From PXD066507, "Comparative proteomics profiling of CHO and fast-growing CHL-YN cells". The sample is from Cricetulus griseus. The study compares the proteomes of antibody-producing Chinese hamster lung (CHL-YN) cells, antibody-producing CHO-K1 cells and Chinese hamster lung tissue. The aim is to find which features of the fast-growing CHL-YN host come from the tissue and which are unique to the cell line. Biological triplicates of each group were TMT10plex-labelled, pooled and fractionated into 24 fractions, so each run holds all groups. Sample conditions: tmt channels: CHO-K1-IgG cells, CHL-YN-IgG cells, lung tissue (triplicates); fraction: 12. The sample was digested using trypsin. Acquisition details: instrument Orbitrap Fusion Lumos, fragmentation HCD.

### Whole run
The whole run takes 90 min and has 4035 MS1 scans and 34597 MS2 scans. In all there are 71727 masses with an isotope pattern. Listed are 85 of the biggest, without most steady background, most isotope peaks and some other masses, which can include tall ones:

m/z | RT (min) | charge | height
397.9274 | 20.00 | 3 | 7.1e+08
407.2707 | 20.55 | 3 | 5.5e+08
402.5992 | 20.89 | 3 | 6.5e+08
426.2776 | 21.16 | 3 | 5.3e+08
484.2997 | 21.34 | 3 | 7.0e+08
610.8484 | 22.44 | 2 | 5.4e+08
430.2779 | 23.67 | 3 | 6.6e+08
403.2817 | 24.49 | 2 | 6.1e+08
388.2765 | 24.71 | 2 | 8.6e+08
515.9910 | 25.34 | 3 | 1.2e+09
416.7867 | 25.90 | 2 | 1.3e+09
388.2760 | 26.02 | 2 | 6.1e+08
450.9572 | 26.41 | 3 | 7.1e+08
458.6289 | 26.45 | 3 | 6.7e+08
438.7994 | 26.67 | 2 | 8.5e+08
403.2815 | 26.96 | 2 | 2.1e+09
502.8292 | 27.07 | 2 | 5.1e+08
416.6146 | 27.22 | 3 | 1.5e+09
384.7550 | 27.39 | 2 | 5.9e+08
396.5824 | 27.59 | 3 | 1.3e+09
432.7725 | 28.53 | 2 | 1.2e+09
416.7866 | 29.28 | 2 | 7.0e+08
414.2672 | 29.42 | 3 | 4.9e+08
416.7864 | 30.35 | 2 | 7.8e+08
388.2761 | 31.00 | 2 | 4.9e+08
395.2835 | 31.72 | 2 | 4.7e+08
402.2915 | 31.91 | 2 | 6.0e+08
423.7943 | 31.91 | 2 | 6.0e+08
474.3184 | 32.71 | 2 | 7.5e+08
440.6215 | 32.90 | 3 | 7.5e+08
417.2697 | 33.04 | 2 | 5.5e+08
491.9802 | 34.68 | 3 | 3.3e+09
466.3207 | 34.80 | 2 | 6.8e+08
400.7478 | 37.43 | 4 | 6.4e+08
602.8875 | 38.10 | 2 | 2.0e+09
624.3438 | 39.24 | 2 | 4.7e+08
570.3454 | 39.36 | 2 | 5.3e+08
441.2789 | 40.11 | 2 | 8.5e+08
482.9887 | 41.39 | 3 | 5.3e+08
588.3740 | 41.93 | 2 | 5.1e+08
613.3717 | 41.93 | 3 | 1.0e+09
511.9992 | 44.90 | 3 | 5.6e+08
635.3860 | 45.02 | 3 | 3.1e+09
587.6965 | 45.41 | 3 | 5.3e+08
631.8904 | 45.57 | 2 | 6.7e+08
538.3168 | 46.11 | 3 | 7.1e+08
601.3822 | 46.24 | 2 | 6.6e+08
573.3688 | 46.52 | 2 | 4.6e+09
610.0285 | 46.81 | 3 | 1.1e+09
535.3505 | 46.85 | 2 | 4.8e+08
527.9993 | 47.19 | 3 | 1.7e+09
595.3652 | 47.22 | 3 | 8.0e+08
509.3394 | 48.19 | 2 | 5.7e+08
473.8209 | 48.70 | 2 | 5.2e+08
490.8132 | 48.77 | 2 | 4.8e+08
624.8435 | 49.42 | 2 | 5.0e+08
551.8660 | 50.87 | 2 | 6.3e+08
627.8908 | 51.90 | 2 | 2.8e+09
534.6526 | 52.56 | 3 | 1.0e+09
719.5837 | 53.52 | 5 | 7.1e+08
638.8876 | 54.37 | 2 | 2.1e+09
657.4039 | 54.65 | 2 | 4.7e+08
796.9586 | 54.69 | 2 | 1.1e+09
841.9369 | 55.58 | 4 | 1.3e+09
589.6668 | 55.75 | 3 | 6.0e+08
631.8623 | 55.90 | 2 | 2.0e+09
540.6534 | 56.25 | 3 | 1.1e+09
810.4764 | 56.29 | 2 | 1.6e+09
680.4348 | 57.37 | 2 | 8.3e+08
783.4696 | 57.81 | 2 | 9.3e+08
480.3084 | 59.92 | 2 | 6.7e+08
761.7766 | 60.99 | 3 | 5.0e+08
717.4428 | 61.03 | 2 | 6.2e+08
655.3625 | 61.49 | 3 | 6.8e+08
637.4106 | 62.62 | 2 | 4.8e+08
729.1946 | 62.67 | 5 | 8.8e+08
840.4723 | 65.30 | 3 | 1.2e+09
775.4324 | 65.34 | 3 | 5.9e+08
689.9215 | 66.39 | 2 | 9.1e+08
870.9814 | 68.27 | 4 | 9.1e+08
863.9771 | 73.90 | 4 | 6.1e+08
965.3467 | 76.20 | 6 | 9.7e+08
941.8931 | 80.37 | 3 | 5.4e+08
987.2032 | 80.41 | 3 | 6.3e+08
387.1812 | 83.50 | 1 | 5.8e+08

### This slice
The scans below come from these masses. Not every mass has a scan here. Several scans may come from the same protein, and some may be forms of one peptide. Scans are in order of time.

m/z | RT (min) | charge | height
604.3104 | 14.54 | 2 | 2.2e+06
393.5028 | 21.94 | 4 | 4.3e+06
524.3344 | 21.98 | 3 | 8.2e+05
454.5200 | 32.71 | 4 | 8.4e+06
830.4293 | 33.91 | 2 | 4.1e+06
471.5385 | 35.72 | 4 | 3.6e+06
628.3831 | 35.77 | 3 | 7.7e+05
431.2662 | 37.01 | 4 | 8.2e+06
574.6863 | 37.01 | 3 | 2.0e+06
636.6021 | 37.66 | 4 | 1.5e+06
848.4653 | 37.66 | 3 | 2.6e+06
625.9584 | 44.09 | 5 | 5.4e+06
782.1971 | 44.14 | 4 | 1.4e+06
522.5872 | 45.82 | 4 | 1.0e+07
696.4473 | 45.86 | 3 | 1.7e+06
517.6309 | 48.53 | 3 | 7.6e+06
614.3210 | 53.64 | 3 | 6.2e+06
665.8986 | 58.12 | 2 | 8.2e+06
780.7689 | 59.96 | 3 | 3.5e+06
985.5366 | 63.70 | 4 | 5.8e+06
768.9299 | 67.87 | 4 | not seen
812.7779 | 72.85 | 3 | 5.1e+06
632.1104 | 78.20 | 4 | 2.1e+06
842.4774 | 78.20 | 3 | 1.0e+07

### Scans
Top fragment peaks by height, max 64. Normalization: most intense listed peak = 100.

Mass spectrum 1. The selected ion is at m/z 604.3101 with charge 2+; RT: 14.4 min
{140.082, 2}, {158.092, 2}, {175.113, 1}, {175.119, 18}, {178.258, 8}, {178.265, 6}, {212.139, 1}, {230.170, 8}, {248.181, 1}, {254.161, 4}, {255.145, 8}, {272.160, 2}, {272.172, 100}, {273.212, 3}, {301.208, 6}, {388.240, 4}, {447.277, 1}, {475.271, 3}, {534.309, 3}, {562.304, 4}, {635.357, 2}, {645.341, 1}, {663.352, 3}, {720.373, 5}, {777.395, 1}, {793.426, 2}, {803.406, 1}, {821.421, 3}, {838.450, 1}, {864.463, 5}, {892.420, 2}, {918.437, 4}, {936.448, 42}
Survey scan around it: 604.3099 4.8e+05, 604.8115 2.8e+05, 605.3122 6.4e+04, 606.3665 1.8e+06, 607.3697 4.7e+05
What each peak is:
ion	m/z
y1-NH3	158.092
y1	175.119
cleaved tag	230.170
y2-H2O	254.161
y2-NH3	255.145
y2	272.172
a1	273.212
b1	301.208
b2	388.240
a3	447.277
b3	475.271
a4	534.309
b4	562.304
a5	635.357
b5-H2O	645.341
b5	663.352
b6	720.373
a7	793.426
b7-H2O	803.406
b7	821.421
b8-H2O	918.437
b8	936.448
Putative peptide: [TMT6plex]-ASSSTGTDPR
Estimated confidence: firm, 99%

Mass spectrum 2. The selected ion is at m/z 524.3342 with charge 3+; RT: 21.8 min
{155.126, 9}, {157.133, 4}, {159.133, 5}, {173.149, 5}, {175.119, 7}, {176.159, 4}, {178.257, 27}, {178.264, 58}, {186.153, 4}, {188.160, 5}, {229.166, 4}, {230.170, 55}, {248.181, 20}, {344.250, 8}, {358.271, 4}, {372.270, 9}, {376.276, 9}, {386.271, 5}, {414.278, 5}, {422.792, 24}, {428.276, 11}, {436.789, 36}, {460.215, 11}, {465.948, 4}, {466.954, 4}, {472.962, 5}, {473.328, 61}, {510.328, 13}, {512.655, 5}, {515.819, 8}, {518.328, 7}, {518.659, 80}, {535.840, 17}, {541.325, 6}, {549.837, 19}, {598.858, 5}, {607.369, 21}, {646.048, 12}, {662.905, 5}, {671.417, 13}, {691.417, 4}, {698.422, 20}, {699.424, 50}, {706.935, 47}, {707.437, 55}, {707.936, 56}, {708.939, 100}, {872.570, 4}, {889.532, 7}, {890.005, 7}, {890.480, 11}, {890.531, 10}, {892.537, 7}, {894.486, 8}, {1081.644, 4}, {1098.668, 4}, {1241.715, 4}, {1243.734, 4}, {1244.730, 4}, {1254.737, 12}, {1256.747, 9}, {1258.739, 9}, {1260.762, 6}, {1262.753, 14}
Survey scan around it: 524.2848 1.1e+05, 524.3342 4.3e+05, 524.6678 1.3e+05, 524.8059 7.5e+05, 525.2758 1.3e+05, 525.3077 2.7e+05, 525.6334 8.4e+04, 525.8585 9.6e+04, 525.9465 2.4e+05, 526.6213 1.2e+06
What each peak is:
ion	m/z
cleaved tag	230.170
b2(2+)	372.270
y1	376.276
b1	386.271
b3-NH3(2+)	428.276
b3(2+)	436.789
y2	473.328
precursor-H2O(3+)	518.328
precursor-NH3(3+)	518.659
b5-NH3(2+)	541.325
b5(2+)	549.837
y4	699.424
b3	872.570
b5-NH3	1081.644
b5	1098.668
Putative peptide: [TMT6plex]-RK[TMT6plex]EPEPK[TMT6plex]
Estimated confidence: firm, 98%

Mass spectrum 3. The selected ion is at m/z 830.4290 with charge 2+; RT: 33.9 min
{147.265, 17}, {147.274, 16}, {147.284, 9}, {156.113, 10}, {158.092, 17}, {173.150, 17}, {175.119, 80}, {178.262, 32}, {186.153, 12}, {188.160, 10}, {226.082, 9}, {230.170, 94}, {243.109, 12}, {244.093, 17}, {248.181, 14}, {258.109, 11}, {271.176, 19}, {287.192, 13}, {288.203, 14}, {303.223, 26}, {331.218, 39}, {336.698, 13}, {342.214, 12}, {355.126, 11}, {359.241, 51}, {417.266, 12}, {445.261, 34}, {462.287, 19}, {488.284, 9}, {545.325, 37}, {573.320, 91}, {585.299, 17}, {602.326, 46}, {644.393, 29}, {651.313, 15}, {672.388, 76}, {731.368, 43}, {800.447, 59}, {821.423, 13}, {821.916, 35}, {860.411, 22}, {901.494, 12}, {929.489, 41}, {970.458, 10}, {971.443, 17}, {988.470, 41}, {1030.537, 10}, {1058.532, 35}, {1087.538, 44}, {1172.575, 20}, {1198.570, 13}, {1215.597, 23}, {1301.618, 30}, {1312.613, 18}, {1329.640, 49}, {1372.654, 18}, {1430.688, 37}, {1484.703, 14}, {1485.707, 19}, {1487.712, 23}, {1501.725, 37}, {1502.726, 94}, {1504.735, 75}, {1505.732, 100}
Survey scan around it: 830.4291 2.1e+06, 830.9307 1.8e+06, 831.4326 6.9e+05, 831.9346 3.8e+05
What each peak is:
ion	m/z
y1-NH3	158.092
y1	175.119
int EN-H2O	226.082
cleaved tag	230.170
int NQ	243.109
int EN	244.093
int QE	258.109
y2-NH3	271.176
y2	288.203
a1	303.223
b1	331.218
y3-NH3	342.214
y3	359.241
a2	417.266
b2	445.261
y4	488.284
a3	545.325
b3	573.320
y5-NH3	585.299
y5	602.326
a4	644.393
b4	672.388
y6	731.368
b5	800.447
precursor-H2O(2+)	821.423
precursor-NH3(2+)	821.916
y7	860.411
a6	901.494
b6	929.489
y8-H2O	970.458
y8-NH3	971.443
y8	988.470
a7	1030.537
b7	1058.532
y9	1087.538
b8	1172.575
y10-NH3	1198.570
y10	1215.597
b9	1301.618
y11-NH3	1312.613
y11	1329.640
b10	1372.654
Putative peptide: [TMT6plex]-TNQVQEENEALR
Estimated confidence: firm, 99%

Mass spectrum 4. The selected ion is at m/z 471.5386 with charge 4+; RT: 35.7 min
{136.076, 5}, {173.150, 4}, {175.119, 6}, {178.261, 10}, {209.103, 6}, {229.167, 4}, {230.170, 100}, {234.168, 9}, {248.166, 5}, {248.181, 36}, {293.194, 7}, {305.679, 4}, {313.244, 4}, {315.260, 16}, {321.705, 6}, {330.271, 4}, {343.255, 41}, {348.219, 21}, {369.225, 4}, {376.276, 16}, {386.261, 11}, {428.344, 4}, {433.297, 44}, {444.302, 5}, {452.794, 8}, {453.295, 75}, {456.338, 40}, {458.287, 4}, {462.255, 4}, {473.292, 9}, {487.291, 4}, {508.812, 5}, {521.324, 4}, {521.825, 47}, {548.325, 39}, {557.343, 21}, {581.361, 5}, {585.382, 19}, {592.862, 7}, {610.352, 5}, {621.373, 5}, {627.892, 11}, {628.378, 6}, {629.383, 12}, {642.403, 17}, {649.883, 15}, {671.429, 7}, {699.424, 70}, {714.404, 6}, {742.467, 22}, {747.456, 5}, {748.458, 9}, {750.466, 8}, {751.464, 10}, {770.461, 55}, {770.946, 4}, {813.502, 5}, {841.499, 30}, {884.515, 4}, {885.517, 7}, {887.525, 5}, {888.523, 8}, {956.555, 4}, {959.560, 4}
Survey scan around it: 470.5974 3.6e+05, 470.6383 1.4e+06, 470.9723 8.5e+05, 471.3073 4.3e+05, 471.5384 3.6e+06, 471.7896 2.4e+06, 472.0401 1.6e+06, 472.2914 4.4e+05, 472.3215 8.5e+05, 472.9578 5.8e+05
What each peak is:
ion	m/z
int AH	209.103
cleaved tag	230.170
a1	315.260
b1	343.255
y5(3+)	348.219
y1	376.276
a2	428.344
y2	433.297
y4(2+)	453.295
b2	456.338
int K[TMT6plex]D	473.292
y5(2+)	521.825
y3	548.325
y6(2+)	557.343
b3	585.382
y7(2+)	592.862
int HK[TMT6plex]D	610.352
y8(2+)	621.373
precursor(3+)	628.378
b4	642.403
y9(2+)	649.883
a5	671.429
b5	699.424
y10(2+)	714.404
a6	742.467
b6	770.461
y11(2+)	770.946
a7	813.502
b7	841.499
Putative peptide: [TMT6plex]-IIEGGAAHK[TMT6plex]DGK[TMT6plex]
Estimated confidence: firm, 99%

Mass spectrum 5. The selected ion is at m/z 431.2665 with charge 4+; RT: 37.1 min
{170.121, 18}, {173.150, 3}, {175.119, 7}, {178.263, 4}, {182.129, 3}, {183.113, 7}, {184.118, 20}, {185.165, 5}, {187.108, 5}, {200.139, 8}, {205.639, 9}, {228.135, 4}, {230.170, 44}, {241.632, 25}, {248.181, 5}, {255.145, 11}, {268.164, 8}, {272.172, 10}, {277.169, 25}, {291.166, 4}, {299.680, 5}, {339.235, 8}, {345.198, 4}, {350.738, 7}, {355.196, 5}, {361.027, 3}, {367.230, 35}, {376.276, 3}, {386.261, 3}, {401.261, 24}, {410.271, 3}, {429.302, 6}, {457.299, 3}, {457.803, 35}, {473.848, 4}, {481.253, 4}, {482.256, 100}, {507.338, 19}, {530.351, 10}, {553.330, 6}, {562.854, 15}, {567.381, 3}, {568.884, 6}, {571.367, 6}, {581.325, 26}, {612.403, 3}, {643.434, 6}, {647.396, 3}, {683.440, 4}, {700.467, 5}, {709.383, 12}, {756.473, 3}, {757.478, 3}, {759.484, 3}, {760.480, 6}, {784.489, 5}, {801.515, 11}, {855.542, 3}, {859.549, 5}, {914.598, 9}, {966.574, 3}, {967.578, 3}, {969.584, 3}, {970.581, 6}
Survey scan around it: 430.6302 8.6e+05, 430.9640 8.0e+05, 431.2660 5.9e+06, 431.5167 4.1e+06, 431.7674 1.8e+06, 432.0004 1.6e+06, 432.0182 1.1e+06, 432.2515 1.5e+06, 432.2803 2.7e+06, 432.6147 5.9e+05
What each peak is:
ion	m/z
y1	175.119
b1(2+)	184.118
int VQ-CO	200.139
int VQ	228.135
cleaved tag	230.170
b2(2+)	241.632
y2-NH3	255.145
y2	272.172
b3(2+)	291.166
a1	339.235
y4(2+)	350.738
b4(2+)	355.196
b1	367.230
y5(2+)	401.261
int AK[TMT6plex]	429.302
y6(2+)	457.803
b2	482.256
y7(2+)	507.338
int TAK[TMT6plex]	530.351
a3	553.330
y8-NH3(2+)	562.854
y8(2+)	571.367
b3	581.325
y3-NH3	612.403
int LTAK[TMT6plex]	643.434
y4-NH3	683.440
y4	700.467
b4	709.383
y5-NH3	784.489
y5	801.515
y6	914.598
Putative peptide: [TMT6plex]-HDVQVLTAK[TMT6plex]PR
Estimated confidence: firm, 99%

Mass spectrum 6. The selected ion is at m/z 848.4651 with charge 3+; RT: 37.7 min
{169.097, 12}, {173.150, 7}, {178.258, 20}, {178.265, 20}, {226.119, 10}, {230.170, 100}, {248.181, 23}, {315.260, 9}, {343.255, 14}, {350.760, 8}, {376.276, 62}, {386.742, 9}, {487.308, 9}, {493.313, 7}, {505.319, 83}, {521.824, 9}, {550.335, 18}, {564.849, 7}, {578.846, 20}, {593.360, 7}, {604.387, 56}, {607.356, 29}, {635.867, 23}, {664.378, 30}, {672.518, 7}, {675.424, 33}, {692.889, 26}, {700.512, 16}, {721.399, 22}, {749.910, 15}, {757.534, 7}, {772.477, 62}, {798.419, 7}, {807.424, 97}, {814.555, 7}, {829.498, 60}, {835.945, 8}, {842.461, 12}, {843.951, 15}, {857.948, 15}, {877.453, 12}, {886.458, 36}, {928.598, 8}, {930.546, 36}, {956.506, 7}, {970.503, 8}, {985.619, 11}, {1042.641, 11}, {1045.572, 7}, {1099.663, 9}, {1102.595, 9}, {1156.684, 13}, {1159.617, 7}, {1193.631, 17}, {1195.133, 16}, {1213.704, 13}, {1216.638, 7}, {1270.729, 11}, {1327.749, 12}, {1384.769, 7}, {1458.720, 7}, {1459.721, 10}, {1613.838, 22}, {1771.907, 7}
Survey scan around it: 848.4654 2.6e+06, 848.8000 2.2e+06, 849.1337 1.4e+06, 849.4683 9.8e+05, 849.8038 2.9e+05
What each peak is:
ion	m/z
int PA	169.097
int GPA	226.119
cleaved tag	230.170
a1	315.260
b1	343.255
b2(2+)	350.760
y1	376.276
y5(2+)	386.742
y2-H2O	487.308
b7(2+)	493.313
y2	505.319
b8(2+)	521.824
b9(2+)	550.335
b10(2+)	578.846
y3	604.387
b11(2+)	607.356
b12(2+)	635.867
b13(2+)	664.378
a2	672.518
y4	675.424
b14(2+)	692.889
b2	700.512
b15(2+)	721.399
b16(2+)	749.910
b3	757.534
y5	772.477
b17-H2O(2+)	798.419
b17(2+)	807.424
b4	814.555
y6	829.498
precursor-H2O(3+)	842.461
b18(2+)	857.948
b19-H2O(2+)	877.453
b19(2+)	886.458
b6	928.598
y7	930.546
b21(2+)	970.503
b7	985.619
b8	1042.641
y8	1045.572
b9	1099.663
y9	1102.595
b10	1156.684
y10	1159.617
b11	1213.704
y11	1216.638
b12	1270.729
b13	1327.749
b14	1384.769
b17	1613.838
b19	1771.907
Putative peptide: [TMT6plex]-LK[TMT6plex]GGGGGGGGGGGGGGDTGPAVEK[TMT6plex]
Estimated confidence: firm, 99%

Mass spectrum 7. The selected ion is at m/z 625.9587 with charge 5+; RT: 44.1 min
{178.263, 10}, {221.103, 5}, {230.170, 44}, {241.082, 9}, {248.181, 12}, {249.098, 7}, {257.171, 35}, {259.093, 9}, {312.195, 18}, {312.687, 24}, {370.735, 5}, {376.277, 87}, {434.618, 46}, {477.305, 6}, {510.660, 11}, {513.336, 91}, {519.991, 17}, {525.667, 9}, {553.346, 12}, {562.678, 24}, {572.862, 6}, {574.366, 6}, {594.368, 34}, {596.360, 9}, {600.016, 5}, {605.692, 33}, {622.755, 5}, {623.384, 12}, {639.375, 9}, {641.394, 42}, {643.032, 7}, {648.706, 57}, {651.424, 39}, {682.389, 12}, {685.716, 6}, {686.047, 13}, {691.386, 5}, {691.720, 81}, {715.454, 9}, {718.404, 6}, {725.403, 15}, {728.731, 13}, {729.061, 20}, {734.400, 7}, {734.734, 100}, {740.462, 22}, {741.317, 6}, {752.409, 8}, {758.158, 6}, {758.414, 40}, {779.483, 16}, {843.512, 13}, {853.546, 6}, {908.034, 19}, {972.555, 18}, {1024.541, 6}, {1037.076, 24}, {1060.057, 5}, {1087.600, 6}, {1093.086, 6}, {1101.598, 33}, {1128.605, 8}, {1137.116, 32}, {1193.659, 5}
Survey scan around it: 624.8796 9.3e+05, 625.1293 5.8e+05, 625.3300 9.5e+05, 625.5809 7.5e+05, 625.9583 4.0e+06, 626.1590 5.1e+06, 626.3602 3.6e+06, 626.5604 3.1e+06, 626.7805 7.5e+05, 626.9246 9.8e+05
What each peak is:
ion	m/z
cleaved tag	230.170
int EE-H2O	241.082
y2(2+)	257.171
int EE	259.093
y3-NH3(2+)	312.687
y4(2+)	370.735
y1	376.277
b5(3+)	434.618
b6(3+)	477.305
y2	513.336
b7(3+)	519.991
b8(3+)	562.678
b9(3+)	605.692
y3-H2O	623.384
y3	641.394
b10(3+)	648.706
b5(2+)	651.424
b11(3+)	691.720
b6(2+)	715.454
b12(3+)	734.734
y4	740.462
b13(3+)	758.414
b7(2+)	779.483
b8(2+)	843.512
y5	853.546
b9(2+)	908.034
b10(2+)	972.555
b11(2+)	1037.076
b12-NH3(2+)	1093.086
b12(2+)	1101.598
b13-NH3(2+)	1128.605
b13(2+)	1137.116
b14(2+)	1193.659
Putative peptide: [TMT6plex]-LK[TMT6plex]K[TMT6plex]EDQQQEEEEALVQHK[TMT6plex]
Estimated confidence: firm, 99%

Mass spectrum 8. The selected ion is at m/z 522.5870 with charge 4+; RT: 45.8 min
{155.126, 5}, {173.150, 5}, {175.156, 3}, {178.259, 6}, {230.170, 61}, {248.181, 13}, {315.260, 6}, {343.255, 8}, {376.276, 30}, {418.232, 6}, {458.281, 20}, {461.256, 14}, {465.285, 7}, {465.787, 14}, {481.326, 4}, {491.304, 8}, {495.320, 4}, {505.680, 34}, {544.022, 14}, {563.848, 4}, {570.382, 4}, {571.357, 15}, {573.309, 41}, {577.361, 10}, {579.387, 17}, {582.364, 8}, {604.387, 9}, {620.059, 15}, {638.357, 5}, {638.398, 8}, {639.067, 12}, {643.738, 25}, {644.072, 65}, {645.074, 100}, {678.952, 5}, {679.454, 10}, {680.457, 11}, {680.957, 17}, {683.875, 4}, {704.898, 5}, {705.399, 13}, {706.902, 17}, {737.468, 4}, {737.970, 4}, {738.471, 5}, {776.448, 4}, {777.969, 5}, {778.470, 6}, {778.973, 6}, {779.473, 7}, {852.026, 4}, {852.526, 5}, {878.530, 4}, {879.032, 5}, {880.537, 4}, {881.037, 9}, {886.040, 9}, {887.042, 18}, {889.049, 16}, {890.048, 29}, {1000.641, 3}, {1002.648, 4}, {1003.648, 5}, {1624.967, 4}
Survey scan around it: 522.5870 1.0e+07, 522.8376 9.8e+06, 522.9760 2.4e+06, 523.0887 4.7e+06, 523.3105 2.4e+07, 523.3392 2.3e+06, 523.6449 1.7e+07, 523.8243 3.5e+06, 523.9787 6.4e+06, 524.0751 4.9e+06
What each peak is:
ion	m/z
cleaved tag	230.170
a1	315.260
b1	343.255
y1	376.276
b2	458.281
b4(2+)	465.787
y4(2+)	481.326
y2	491.304
b7(3+)	495.320
y7(3+)	505.680
y8(3+)	544.022
b6(2+)	563.848
y6-H2O(2+)	570.382
b9(3+)	571.357
b3	573.309
y6(2+)	579.387
y9(3+)	582.364
y3	604.387
Putative peptide: [TMT6plex]-IDDK[TMT6plex]PVK[TMT6plex]IDK[TMT6plex]
Estimated confidence: firm, 99%

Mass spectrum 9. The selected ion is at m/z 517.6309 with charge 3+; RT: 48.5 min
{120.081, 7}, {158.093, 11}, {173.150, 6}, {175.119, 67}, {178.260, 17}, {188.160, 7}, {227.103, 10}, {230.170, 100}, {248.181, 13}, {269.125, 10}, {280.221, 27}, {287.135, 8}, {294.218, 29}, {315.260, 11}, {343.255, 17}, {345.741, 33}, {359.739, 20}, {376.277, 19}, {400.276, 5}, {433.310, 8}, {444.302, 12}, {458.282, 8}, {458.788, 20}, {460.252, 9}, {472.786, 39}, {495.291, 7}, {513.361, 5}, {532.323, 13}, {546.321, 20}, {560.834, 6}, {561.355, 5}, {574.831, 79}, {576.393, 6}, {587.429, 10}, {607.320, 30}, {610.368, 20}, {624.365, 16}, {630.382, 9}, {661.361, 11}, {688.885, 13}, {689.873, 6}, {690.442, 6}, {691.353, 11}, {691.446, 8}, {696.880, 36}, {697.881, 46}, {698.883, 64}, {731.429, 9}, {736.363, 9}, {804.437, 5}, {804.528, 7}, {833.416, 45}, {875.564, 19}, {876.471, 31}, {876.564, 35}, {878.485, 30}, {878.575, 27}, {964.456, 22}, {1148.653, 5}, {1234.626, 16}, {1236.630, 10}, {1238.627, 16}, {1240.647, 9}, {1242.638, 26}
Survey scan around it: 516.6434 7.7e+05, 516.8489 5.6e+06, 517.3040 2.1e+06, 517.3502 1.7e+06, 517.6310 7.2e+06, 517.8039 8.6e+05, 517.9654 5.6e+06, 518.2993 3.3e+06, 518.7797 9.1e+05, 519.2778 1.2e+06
What each peak is:
ion	m/z
immonium F	120.081
y1-NH3	158.093
y1	175.119
cleaved tag	230.170
y2-NH3	287.135
b1(2+)	294.218
b2(2+)	359.739
y4	460.252
b4(2+)	472.786
b5(2+)	546.321
b6(2+)	574.831
b1	587.429
y5	607.320
b7(2+)	624.365
b8(2+)	688.885
y6	736.363
y7	833.416
y8	964.456
b6	1148.653
Putative peptide: [TMT6plex]-K[TMT6plex]MPEFGVER
Estimated confidence: firm, 99%

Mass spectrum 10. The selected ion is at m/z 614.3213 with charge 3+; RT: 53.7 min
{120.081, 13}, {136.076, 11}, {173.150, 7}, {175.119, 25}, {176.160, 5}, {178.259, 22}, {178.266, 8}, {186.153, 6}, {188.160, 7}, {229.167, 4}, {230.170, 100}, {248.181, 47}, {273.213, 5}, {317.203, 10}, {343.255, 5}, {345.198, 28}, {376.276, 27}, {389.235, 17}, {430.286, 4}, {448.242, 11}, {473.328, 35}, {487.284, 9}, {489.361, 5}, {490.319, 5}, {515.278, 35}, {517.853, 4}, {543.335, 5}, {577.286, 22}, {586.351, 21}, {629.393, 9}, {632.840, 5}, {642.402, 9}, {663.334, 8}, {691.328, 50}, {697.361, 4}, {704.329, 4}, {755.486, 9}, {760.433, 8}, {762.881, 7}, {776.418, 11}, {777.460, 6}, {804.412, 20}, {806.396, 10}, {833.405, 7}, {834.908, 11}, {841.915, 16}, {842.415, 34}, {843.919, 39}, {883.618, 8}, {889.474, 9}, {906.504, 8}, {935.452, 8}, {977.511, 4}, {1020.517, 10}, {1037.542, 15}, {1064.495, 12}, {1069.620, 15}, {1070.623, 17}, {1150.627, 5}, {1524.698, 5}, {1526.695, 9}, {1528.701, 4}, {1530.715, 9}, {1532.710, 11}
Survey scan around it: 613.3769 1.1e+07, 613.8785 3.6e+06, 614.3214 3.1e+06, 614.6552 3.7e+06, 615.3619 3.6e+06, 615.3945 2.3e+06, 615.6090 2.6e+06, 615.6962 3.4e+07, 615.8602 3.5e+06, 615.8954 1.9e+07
What each peak is:
ion	m/z
y1	175.119
cleaved tag	230.170
b1	317.203
y4(2+)	389.235
b2	448.242
b3	577.286
y3-NH3	629.393
y8(2+)	632.840
a4	663.334
b4	691.328
y9(2+)	697.361
y4-NH3	760.433
y10(2+)	762.881
a5	776.418
y4	777.460
b5	804.412
y5-NH3	889.474
y5	906.504
b6	935.452
y6-NH3	1020.517
y6	1037.542
b7	1064.495
y7	1150.627
Putative peptide: [TMT6plex]-SMENIMEMNK[TMT6plex]R
Estimated confidence: firm, 99%

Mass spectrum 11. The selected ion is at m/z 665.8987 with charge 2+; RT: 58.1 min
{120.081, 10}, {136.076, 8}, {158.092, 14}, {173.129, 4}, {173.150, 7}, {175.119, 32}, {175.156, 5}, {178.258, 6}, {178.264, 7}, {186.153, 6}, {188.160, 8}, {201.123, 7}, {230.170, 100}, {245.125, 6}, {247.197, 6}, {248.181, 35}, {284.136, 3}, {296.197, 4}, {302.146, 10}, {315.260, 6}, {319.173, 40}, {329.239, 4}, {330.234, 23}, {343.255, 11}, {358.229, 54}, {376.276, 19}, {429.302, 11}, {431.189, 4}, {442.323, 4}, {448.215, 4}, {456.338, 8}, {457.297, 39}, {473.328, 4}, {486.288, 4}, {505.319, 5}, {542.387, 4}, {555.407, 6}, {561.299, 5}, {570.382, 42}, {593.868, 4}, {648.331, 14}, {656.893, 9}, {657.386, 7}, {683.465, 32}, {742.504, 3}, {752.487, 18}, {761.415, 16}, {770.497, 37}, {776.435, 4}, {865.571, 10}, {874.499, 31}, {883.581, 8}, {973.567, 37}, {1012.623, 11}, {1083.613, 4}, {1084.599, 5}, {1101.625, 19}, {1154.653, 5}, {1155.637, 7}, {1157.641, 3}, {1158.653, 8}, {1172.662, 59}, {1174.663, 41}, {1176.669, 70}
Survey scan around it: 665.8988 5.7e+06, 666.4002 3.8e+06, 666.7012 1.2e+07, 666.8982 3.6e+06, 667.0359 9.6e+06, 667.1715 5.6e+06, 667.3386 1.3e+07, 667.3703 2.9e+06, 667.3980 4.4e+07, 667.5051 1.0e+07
What each peak is:
ion	m/z
y1-NH3	158.092
int LS-CO	173.129
y1	175.119
int LS	201.123
cleaved tag	230.170
y2-NH3	245.125
y3-NH3	302.146
y3	319.173
a1	330.234
b1	358.229
a2	429.302
y4-NH3	431.189
y4	448.215
b2	457.297
a3	542.387
y5	561.299
b3	570.382
y6	648.331
precursor-H2O(2+)	656.893
precursor-NH3(2+)	657.386
b4	683.465
a5	742.504
b5-H2O	752.487
y7	761.415
b5	770.497
b6-H2O	865.571
y8	874.499
b6	883.581
y9	973.567
b7	1012.623
Putative peptide: [TMT6plex]-QVLLSLEGSR
Estimated confidence: firm, 99%

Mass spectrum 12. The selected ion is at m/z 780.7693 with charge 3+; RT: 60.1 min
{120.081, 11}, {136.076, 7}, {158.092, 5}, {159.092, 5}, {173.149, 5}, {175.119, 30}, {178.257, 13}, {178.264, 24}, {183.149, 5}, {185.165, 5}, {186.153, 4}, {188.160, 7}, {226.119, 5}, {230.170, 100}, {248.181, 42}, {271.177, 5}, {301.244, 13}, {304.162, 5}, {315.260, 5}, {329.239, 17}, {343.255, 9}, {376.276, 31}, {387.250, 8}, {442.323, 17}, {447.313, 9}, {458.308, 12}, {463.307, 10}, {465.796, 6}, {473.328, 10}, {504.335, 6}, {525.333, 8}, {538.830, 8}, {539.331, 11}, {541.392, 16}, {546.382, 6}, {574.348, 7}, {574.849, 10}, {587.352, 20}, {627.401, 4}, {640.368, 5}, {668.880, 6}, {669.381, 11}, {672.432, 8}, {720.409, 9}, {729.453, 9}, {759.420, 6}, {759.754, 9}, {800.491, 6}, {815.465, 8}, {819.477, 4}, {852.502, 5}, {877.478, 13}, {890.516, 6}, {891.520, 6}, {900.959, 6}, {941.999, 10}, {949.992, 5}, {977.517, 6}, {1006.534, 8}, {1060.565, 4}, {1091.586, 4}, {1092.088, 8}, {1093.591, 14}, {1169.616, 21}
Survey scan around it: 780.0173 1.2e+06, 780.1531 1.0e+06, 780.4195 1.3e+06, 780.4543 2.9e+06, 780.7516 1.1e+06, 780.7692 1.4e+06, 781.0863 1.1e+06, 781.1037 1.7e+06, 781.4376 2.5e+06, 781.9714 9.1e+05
What each peak is:
ion	m/z
y1-NH3	158.092
y1	175.119
cleaved tag	230.170
y2-NH3	271.177
a1	301.244
b1	329.239
b2	442.323
y4	458.308
b3	541.392
y5	587.352
b4	672.432
b5	729.453
b6	800.491
y7	815.465
b14(2+)	877.478
b15(2+)	941.999
y17(2+)	949.992
b16(2+)	977.517
y18(2+)	1006.534
y10	1169.616
Putative peptide: [TMT6plex]-VLVMGATNRPQELDEAVLR
Estimated confidence: firm, 99%

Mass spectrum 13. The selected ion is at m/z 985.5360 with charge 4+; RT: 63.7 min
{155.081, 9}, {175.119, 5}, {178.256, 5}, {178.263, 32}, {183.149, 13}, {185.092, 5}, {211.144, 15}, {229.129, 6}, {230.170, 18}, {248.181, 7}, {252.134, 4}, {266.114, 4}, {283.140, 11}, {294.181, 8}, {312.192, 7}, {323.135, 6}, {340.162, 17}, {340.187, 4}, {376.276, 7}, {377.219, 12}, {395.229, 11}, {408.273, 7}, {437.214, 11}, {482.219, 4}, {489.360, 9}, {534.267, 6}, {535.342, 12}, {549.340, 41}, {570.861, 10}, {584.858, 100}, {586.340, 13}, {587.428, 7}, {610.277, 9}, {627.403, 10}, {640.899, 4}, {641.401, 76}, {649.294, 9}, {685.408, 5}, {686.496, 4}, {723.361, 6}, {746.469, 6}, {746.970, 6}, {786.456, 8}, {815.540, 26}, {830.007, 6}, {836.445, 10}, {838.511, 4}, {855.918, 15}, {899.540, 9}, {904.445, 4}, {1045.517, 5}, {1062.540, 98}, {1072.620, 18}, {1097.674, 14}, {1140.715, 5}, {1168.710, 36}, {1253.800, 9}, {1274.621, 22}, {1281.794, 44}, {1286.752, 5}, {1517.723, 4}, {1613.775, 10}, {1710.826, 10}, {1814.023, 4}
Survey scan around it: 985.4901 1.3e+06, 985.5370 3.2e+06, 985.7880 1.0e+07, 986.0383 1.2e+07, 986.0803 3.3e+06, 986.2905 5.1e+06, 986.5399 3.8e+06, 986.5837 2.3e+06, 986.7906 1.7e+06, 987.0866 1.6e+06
What each peak is:
ion	m/z
int PG	155.081
y1	175.119
int IP-CO	183.149
int IP	211.144
cleaved tag	230.170
int GPP	252.134
int PGQ	283.140
int PLT-H2O	294.181
int PLT	312.192
int PGQG	340.162
int PEL	340.187
b3(2+)	408.273
int PGQGP	437.214
y3	482.219
int PGQGPP	534.267
b6(2+)	549.340
b7(2+)	584.858
b1	587.428
y4	610.277
b8(2+)	641.401
b2	686.496
y5	723.361
b10(2+)	746.469
b10(2+) iso1	746.970
b3	815.540
y6	836.445
b12-H2O(2+)	838.511
y15(2+)	855.918
y16(2+)	904.445
y8-NH3	1045.517
y8	1062.540
b6	1097.674
a7	1140.715
b7	1168.710
a8	1253.800
y10	1274.621
b8	1281.794
y14	1613.775
y15	1710.826
Putative peptide: [TMT6plex]-K[TMT6plex]VEPGQAIPLTTVPGQGPPPGGQPDPELLQFC[Carbamidomethyl]R
Estimated confidence: firm, 99%

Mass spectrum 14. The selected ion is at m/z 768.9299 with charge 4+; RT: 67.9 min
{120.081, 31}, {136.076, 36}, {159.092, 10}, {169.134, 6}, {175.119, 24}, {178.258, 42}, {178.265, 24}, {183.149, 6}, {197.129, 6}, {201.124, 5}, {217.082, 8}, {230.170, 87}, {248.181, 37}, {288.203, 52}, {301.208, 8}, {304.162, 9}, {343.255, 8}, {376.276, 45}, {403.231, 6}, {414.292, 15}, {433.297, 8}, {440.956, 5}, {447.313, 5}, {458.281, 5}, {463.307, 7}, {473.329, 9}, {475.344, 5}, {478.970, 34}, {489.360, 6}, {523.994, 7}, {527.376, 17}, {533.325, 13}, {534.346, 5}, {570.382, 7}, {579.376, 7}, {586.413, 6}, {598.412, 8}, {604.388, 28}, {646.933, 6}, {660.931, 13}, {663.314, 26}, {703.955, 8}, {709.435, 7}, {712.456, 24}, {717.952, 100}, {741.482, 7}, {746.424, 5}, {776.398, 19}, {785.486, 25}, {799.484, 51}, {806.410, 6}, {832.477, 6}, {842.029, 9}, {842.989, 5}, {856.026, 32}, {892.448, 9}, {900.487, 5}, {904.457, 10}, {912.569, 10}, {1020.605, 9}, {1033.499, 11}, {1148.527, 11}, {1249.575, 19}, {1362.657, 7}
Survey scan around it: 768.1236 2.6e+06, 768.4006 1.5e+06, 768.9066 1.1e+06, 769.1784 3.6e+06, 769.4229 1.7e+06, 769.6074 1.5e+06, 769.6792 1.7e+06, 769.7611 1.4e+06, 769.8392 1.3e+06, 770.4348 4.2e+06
What each peak is:
ion	m/z
immonium Y	136.076
y1	175.119
int TD	217.082
cleaved tag	230.170
y2	288.203
y3	403.231
b8(3+)	440.956
b4-H2O(2+)	447.313
b9(3+)	478.970
b10(3+)	533.325
b7(2+)	604.388
b8(2+)	660.931
y5	663.314
b9-NH3(2+)	709.435
b9(2+)	717.952
y6	776.398
b10(2+)	799.484
b11(2+)	856.026
y7	904.457
b12(2+)	912.569
b14(2+)	1020.605
y8	1033.499
y9	1148.527
y10	1249.575
y11	1362.657
Putative peptide: [TMT6plex]-RK[TMT6plex]PAPAQLNYLLTDEQIMEDLR
Estimated confidence: firm, 99%

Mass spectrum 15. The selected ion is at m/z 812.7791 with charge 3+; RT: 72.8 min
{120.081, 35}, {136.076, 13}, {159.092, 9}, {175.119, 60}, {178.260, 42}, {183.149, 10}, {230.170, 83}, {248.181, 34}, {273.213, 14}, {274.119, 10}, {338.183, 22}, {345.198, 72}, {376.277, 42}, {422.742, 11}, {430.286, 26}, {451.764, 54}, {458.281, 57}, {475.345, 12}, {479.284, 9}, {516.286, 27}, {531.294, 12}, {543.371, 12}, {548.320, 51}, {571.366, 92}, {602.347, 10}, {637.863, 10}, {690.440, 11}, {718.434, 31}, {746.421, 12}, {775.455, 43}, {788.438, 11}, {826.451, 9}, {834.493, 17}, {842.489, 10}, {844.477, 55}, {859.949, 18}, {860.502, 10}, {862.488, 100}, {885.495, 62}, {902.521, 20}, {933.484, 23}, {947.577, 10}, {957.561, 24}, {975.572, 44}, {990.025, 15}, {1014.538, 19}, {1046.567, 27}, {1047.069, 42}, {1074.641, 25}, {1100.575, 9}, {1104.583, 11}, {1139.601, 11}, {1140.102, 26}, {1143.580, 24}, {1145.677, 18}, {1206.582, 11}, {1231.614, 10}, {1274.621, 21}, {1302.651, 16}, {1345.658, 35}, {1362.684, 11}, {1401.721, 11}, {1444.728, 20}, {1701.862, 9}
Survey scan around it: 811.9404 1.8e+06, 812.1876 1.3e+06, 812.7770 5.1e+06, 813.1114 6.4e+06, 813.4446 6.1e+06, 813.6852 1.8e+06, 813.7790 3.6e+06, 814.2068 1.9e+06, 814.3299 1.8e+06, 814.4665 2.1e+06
What each peak is:
ion	m/z
immonium F	120.081
immonium Y	136.076
y1	175.119
cleaved tag	230.170
y2	338.183
b1	345.198
a2	430.286
y7(2+)	451.764
b2	458.281
y8(2+)	516.286
y4-NH3	531.294
a3	543.371
y4	548.320
b3	571.366
a4	690.440
b4	718.434
b5	775.455
y6-NH3	788.438
a6	834.493
b6-H2O	844.477
y15(2+)	859.949
b6	862.488
y7-NH3	885.495
y7	902.521
y16(2+)	933.484
a7	947.577
b7-H2O	957.561
b7	975.572
y17(2+)	990.025
y8-NH3	1014.538
y18(2+)	1046.567
y18(2+) iso1	1047.069
b8	1074.641
y9-NH3	1143.580
b9	1145.677
y10-NH3	1274.621
y11-NH3	1345.658
y11	1362.684
y12-NH3	1444.728
y15-NH3	1701.862
Putative peptide: [TMT6plex]-DLLFGSIVAMEEPTRPIYR
Estimated confidence: firm, 99%

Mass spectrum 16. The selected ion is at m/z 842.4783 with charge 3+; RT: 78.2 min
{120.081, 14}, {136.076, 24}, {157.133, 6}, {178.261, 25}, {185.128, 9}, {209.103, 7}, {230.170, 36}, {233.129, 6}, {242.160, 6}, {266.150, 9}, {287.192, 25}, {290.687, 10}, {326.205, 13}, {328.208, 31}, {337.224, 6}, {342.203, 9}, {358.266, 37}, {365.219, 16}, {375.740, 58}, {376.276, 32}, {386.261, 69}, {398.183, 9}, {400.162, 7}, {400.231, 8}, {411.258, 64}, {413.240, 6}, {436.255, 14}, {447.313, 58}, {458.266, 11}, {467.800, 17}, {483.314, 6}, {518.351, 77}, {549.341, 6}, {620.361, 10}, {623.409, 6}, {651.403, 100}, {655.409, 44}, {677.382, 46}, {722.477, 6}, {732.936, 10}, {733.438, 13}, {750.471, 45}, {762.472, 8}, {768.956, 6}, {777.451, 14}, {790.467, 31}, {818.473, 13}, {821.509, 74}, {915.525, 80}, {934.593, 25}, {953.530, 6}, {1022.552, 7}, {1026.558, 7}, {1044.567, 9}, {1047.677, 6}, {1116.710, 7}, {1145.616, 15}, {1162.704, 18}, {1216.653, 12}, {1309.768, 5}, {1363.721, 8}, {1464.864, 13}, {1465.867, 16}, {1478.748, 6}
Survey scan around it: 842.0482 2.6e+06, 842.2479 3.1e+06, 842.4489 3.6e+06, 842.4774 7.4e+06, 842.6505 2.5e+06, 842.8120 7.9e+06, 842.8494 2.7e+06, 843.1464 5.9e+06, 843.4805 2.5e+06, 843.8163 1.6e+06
What each peak is:
ion	m/z
immonium F	120.081
immonium Y	136.076
int AL-CO	157.133
int AL	185.128
int HA	209.103
cleaved tag	230.170
int PPA	266.150
b1	287.192
y4(2+)	328.208
int LLD	342.203
a2	358.266
int VPPA	365.219
y1	376.276
b2	386.261
int PYH	398.183
int ALLD	413.240
int PPAVA	436.255
y2	447.313
y6(2+)	458.266
b3	483.314
y3	518.351
int PPAVAL	549.341
a5	623.409
b5	651.403
y4	655.409
a6	722.477
b6	750.471
y5	818.473
b7	821.509
y6	915.525
b8	934.593
y7-H2O	1026.558
y7	1044.567
b9	1047.677
y8	1145.616
b10	1162.704
y9	1216.653
b11	1309.768
y10	1363.721
y11	1478.748
Putative peptide: [TMT6plex]-GVPPAVALLDFATEPYHAAK[TMT6plex]
Estimated confidence: firm, 99%

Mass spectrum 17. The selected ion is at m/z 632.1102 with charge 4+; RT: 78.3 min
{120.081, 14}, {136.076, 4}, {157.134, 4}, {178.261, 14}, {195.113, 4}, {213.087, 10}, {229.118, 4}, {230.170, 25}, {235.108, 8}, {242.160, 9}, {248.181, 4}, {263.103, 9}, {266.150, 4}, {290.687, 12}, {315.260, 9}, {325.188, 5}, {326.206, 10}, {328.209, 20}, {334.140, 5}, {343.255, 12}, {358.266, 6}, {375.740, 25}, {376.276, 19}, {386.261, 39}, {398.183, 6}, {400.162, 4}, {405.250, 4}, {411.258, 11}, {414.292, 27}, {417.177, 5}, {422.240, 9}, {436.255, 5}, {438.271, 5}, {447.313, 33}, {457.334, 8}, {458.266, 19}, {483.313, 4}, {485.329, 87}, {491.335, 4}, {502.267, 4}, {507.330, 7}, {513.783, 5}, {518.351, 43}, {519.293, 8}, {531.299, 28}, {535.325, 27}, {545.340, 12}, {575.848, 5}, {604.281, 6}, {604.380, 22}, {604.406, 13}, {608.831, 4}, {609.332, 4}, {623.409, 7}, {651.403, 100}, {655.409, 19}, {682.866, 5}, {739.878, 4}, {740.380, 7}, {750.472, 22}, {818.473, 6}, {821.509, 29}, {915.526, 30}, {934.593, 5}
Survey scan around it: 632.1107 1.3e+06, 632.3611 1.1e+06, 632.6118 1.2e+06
Same neutral mass as scan 16, at another charge and at about the same time. Shared peaks include scan 16's y1, y2, y3, y4, y4(2+), y5, y6 and y6(2+).
What each peak is:
ion	m/z
immonium F	120.081
immonium Y	136.076
int PP	195.113
int LD	229.118
cleaved tag	230.170
int DF-CO	235.108
int DF	263.103
int PPA	266.150
y4(2+)	328.209
int DFA	334.140
a2	358.266
y1	376.276
b2	386.261
int PYH	398.183
int PPAVA	436.255
y2	447.313
y6(2+)	458.266
b3	483.313
y7-H2O(2+)	513.783
y3	518.351
y9(2+)	608.831
y9(2+) iso1	609.332
a5	623.409
b5	651.403
y4	655.409
y11(2+)	739.878
y11(2+) iso1	740.380
b6	750.472
y5	818.473
b7	821.509
y6	915.526
b8	934.593
Putative peptide: [TMT6plex]-GVPPAVALLDFATEPYHAAK[TMT6plex]
Estimated confidence: firm, 99%

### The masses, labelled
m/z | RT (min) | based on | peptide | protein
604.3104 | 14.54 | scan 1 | [TMT6plex]-ASSSTGTDPR | Cspg4
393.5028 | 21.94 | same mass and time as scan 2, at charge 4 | [TMT6plex]-RK[TMT6plex]EPEPK[TMT6plex] | Flap endonuclease 1 (G3IFK1)
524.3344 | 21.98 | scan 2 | [TMT6plex]-RK[TMT6plex]EPEPK[TMT6plex] | Flap endonuclease 1 (G3IFK1)
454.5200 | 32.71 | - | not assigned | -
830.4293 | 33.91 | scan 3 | [TMT6plex]-TNQVQEENEALR | Wdr91
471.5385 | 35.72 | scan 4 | [TMT6plex]-IIEGGAAHK[TMT6plex]DGK[TMT6plex] | Melanotransferrin (G3GSJ8)
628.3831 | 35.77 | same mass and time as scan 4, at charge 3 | [TMT6plex]-IIEGGAAHK[TMT6plex]DGK[TMT6plex] | Melanotransferrin (G3GSJ8)
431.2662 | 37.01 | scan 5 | [TMT6plex]-HDVQVLTAK[TMT6plex]PR | Cspg4
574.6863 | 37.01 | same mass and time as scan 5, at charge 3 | [TMT6plex]-HDVQVLTAK[TMT6plex]PR | Cspg4
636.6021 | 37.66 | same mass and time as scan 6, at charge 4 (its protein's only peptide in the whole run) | [TMT6plex]-LK[TMT6plex]GGGGGGGGGGGGGGDTGPAVEK[TMT6plex] | Alg9 (rests on one peptide)
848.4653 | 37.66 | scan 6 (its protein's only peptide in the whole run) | [TMT6plex]-LK[TMT6plex]GGGGGGGGGGGGGGDTGPAVEK[TMT6plex] | Alg9 (rests on one peptide)
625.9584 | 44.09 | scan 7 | [TMT6plex]-LK[TMT6plex]K[TMT6plex]EDQQQEEEEALVQHK[TMT6plex] | Wdr91
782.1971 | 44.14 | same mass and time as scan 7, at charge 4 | [TMT6plex]-LK[TMT6plex]K[TMT6plex]EDQQQEEEEALVQHK[TMT6plex] | Wdr91
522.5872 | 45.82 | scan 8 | [TMT6plex]-IDDK[TMT6plex]PVK[TMT6plex]IDK[TMT6plex] | Spcs2
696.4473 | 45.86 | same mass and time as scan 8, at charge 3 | [TMT6plex]-IDDK[TMT6plex]PVK[TMT6plex]IDK[TMT6plex] | Spcs2
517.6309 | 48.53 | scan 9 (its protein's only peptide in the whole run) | [TMT6plex]-K[TMT6plex]MPEFGVER | Ecsit (rests on one peptide)
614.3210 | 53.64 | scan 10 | [TMT6plex]-SMENIMEMNK[TMT6plex]R | Melanotransferrin (G3GSJ8)
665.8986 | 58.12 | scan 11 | [TMT6plex]-QVLLSLEGSR | Cspg4
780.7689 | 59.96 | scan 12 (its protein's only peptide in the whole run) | [TMT6plex]-VLVMGATNRPQELDEAVLR | Spast (rests on one peptide)
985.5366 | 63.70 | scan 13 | [TMT6plex]-K[TMT6plex]VEPGQAIPLTTVPGQGPPPGGQPDPELLQFC[Carbamidomethyl]R | Cspg4
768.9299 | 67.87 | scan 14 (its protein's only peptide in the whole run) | [TMT6plex]-RK[TMT6plex]PAPAQLNYLLTDEQIMEDLR | Suds3 (rests on one peptide)
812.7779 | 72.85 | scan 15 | [TMT6plex]-DLLFGSIVAMEEPTRPIYR | Cspg4
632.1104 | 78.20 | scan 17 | [TMT6plex]-GVPPAVALLDFATEPYHAAK[TMT6plex] | Cspg4
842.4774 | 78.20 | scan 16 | [TMT6plex]-GVPPAVALLDFATEPYHAAK[TMT6plex] | Cspg4

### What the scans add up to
- Scans 1, 5, 11, 13, 15, 16 and 17: 6 peptides of Chondroitin sulfate proteoglycan 4 (Cspg4, A0A9J7JMH9). These scans cover residues 1063-1081, 1580-1589, 1608-1617, 2151-2170, 2256-2266 and 2278-2310 of its 2323 residues.
- Scans 3 and 7: 2 peptides of WD repeat-containing protein 91 (Wdr91, A0A8C2MVL0). These scans cover residues 185-196 and 209-226 of its 745 residues.
- Scans 4 and 10: 2 peptides of Melanotransferrin (I79_000613, G3GSJ8). These scans cover residues 228-239 and 714-724 of its 1536 residues.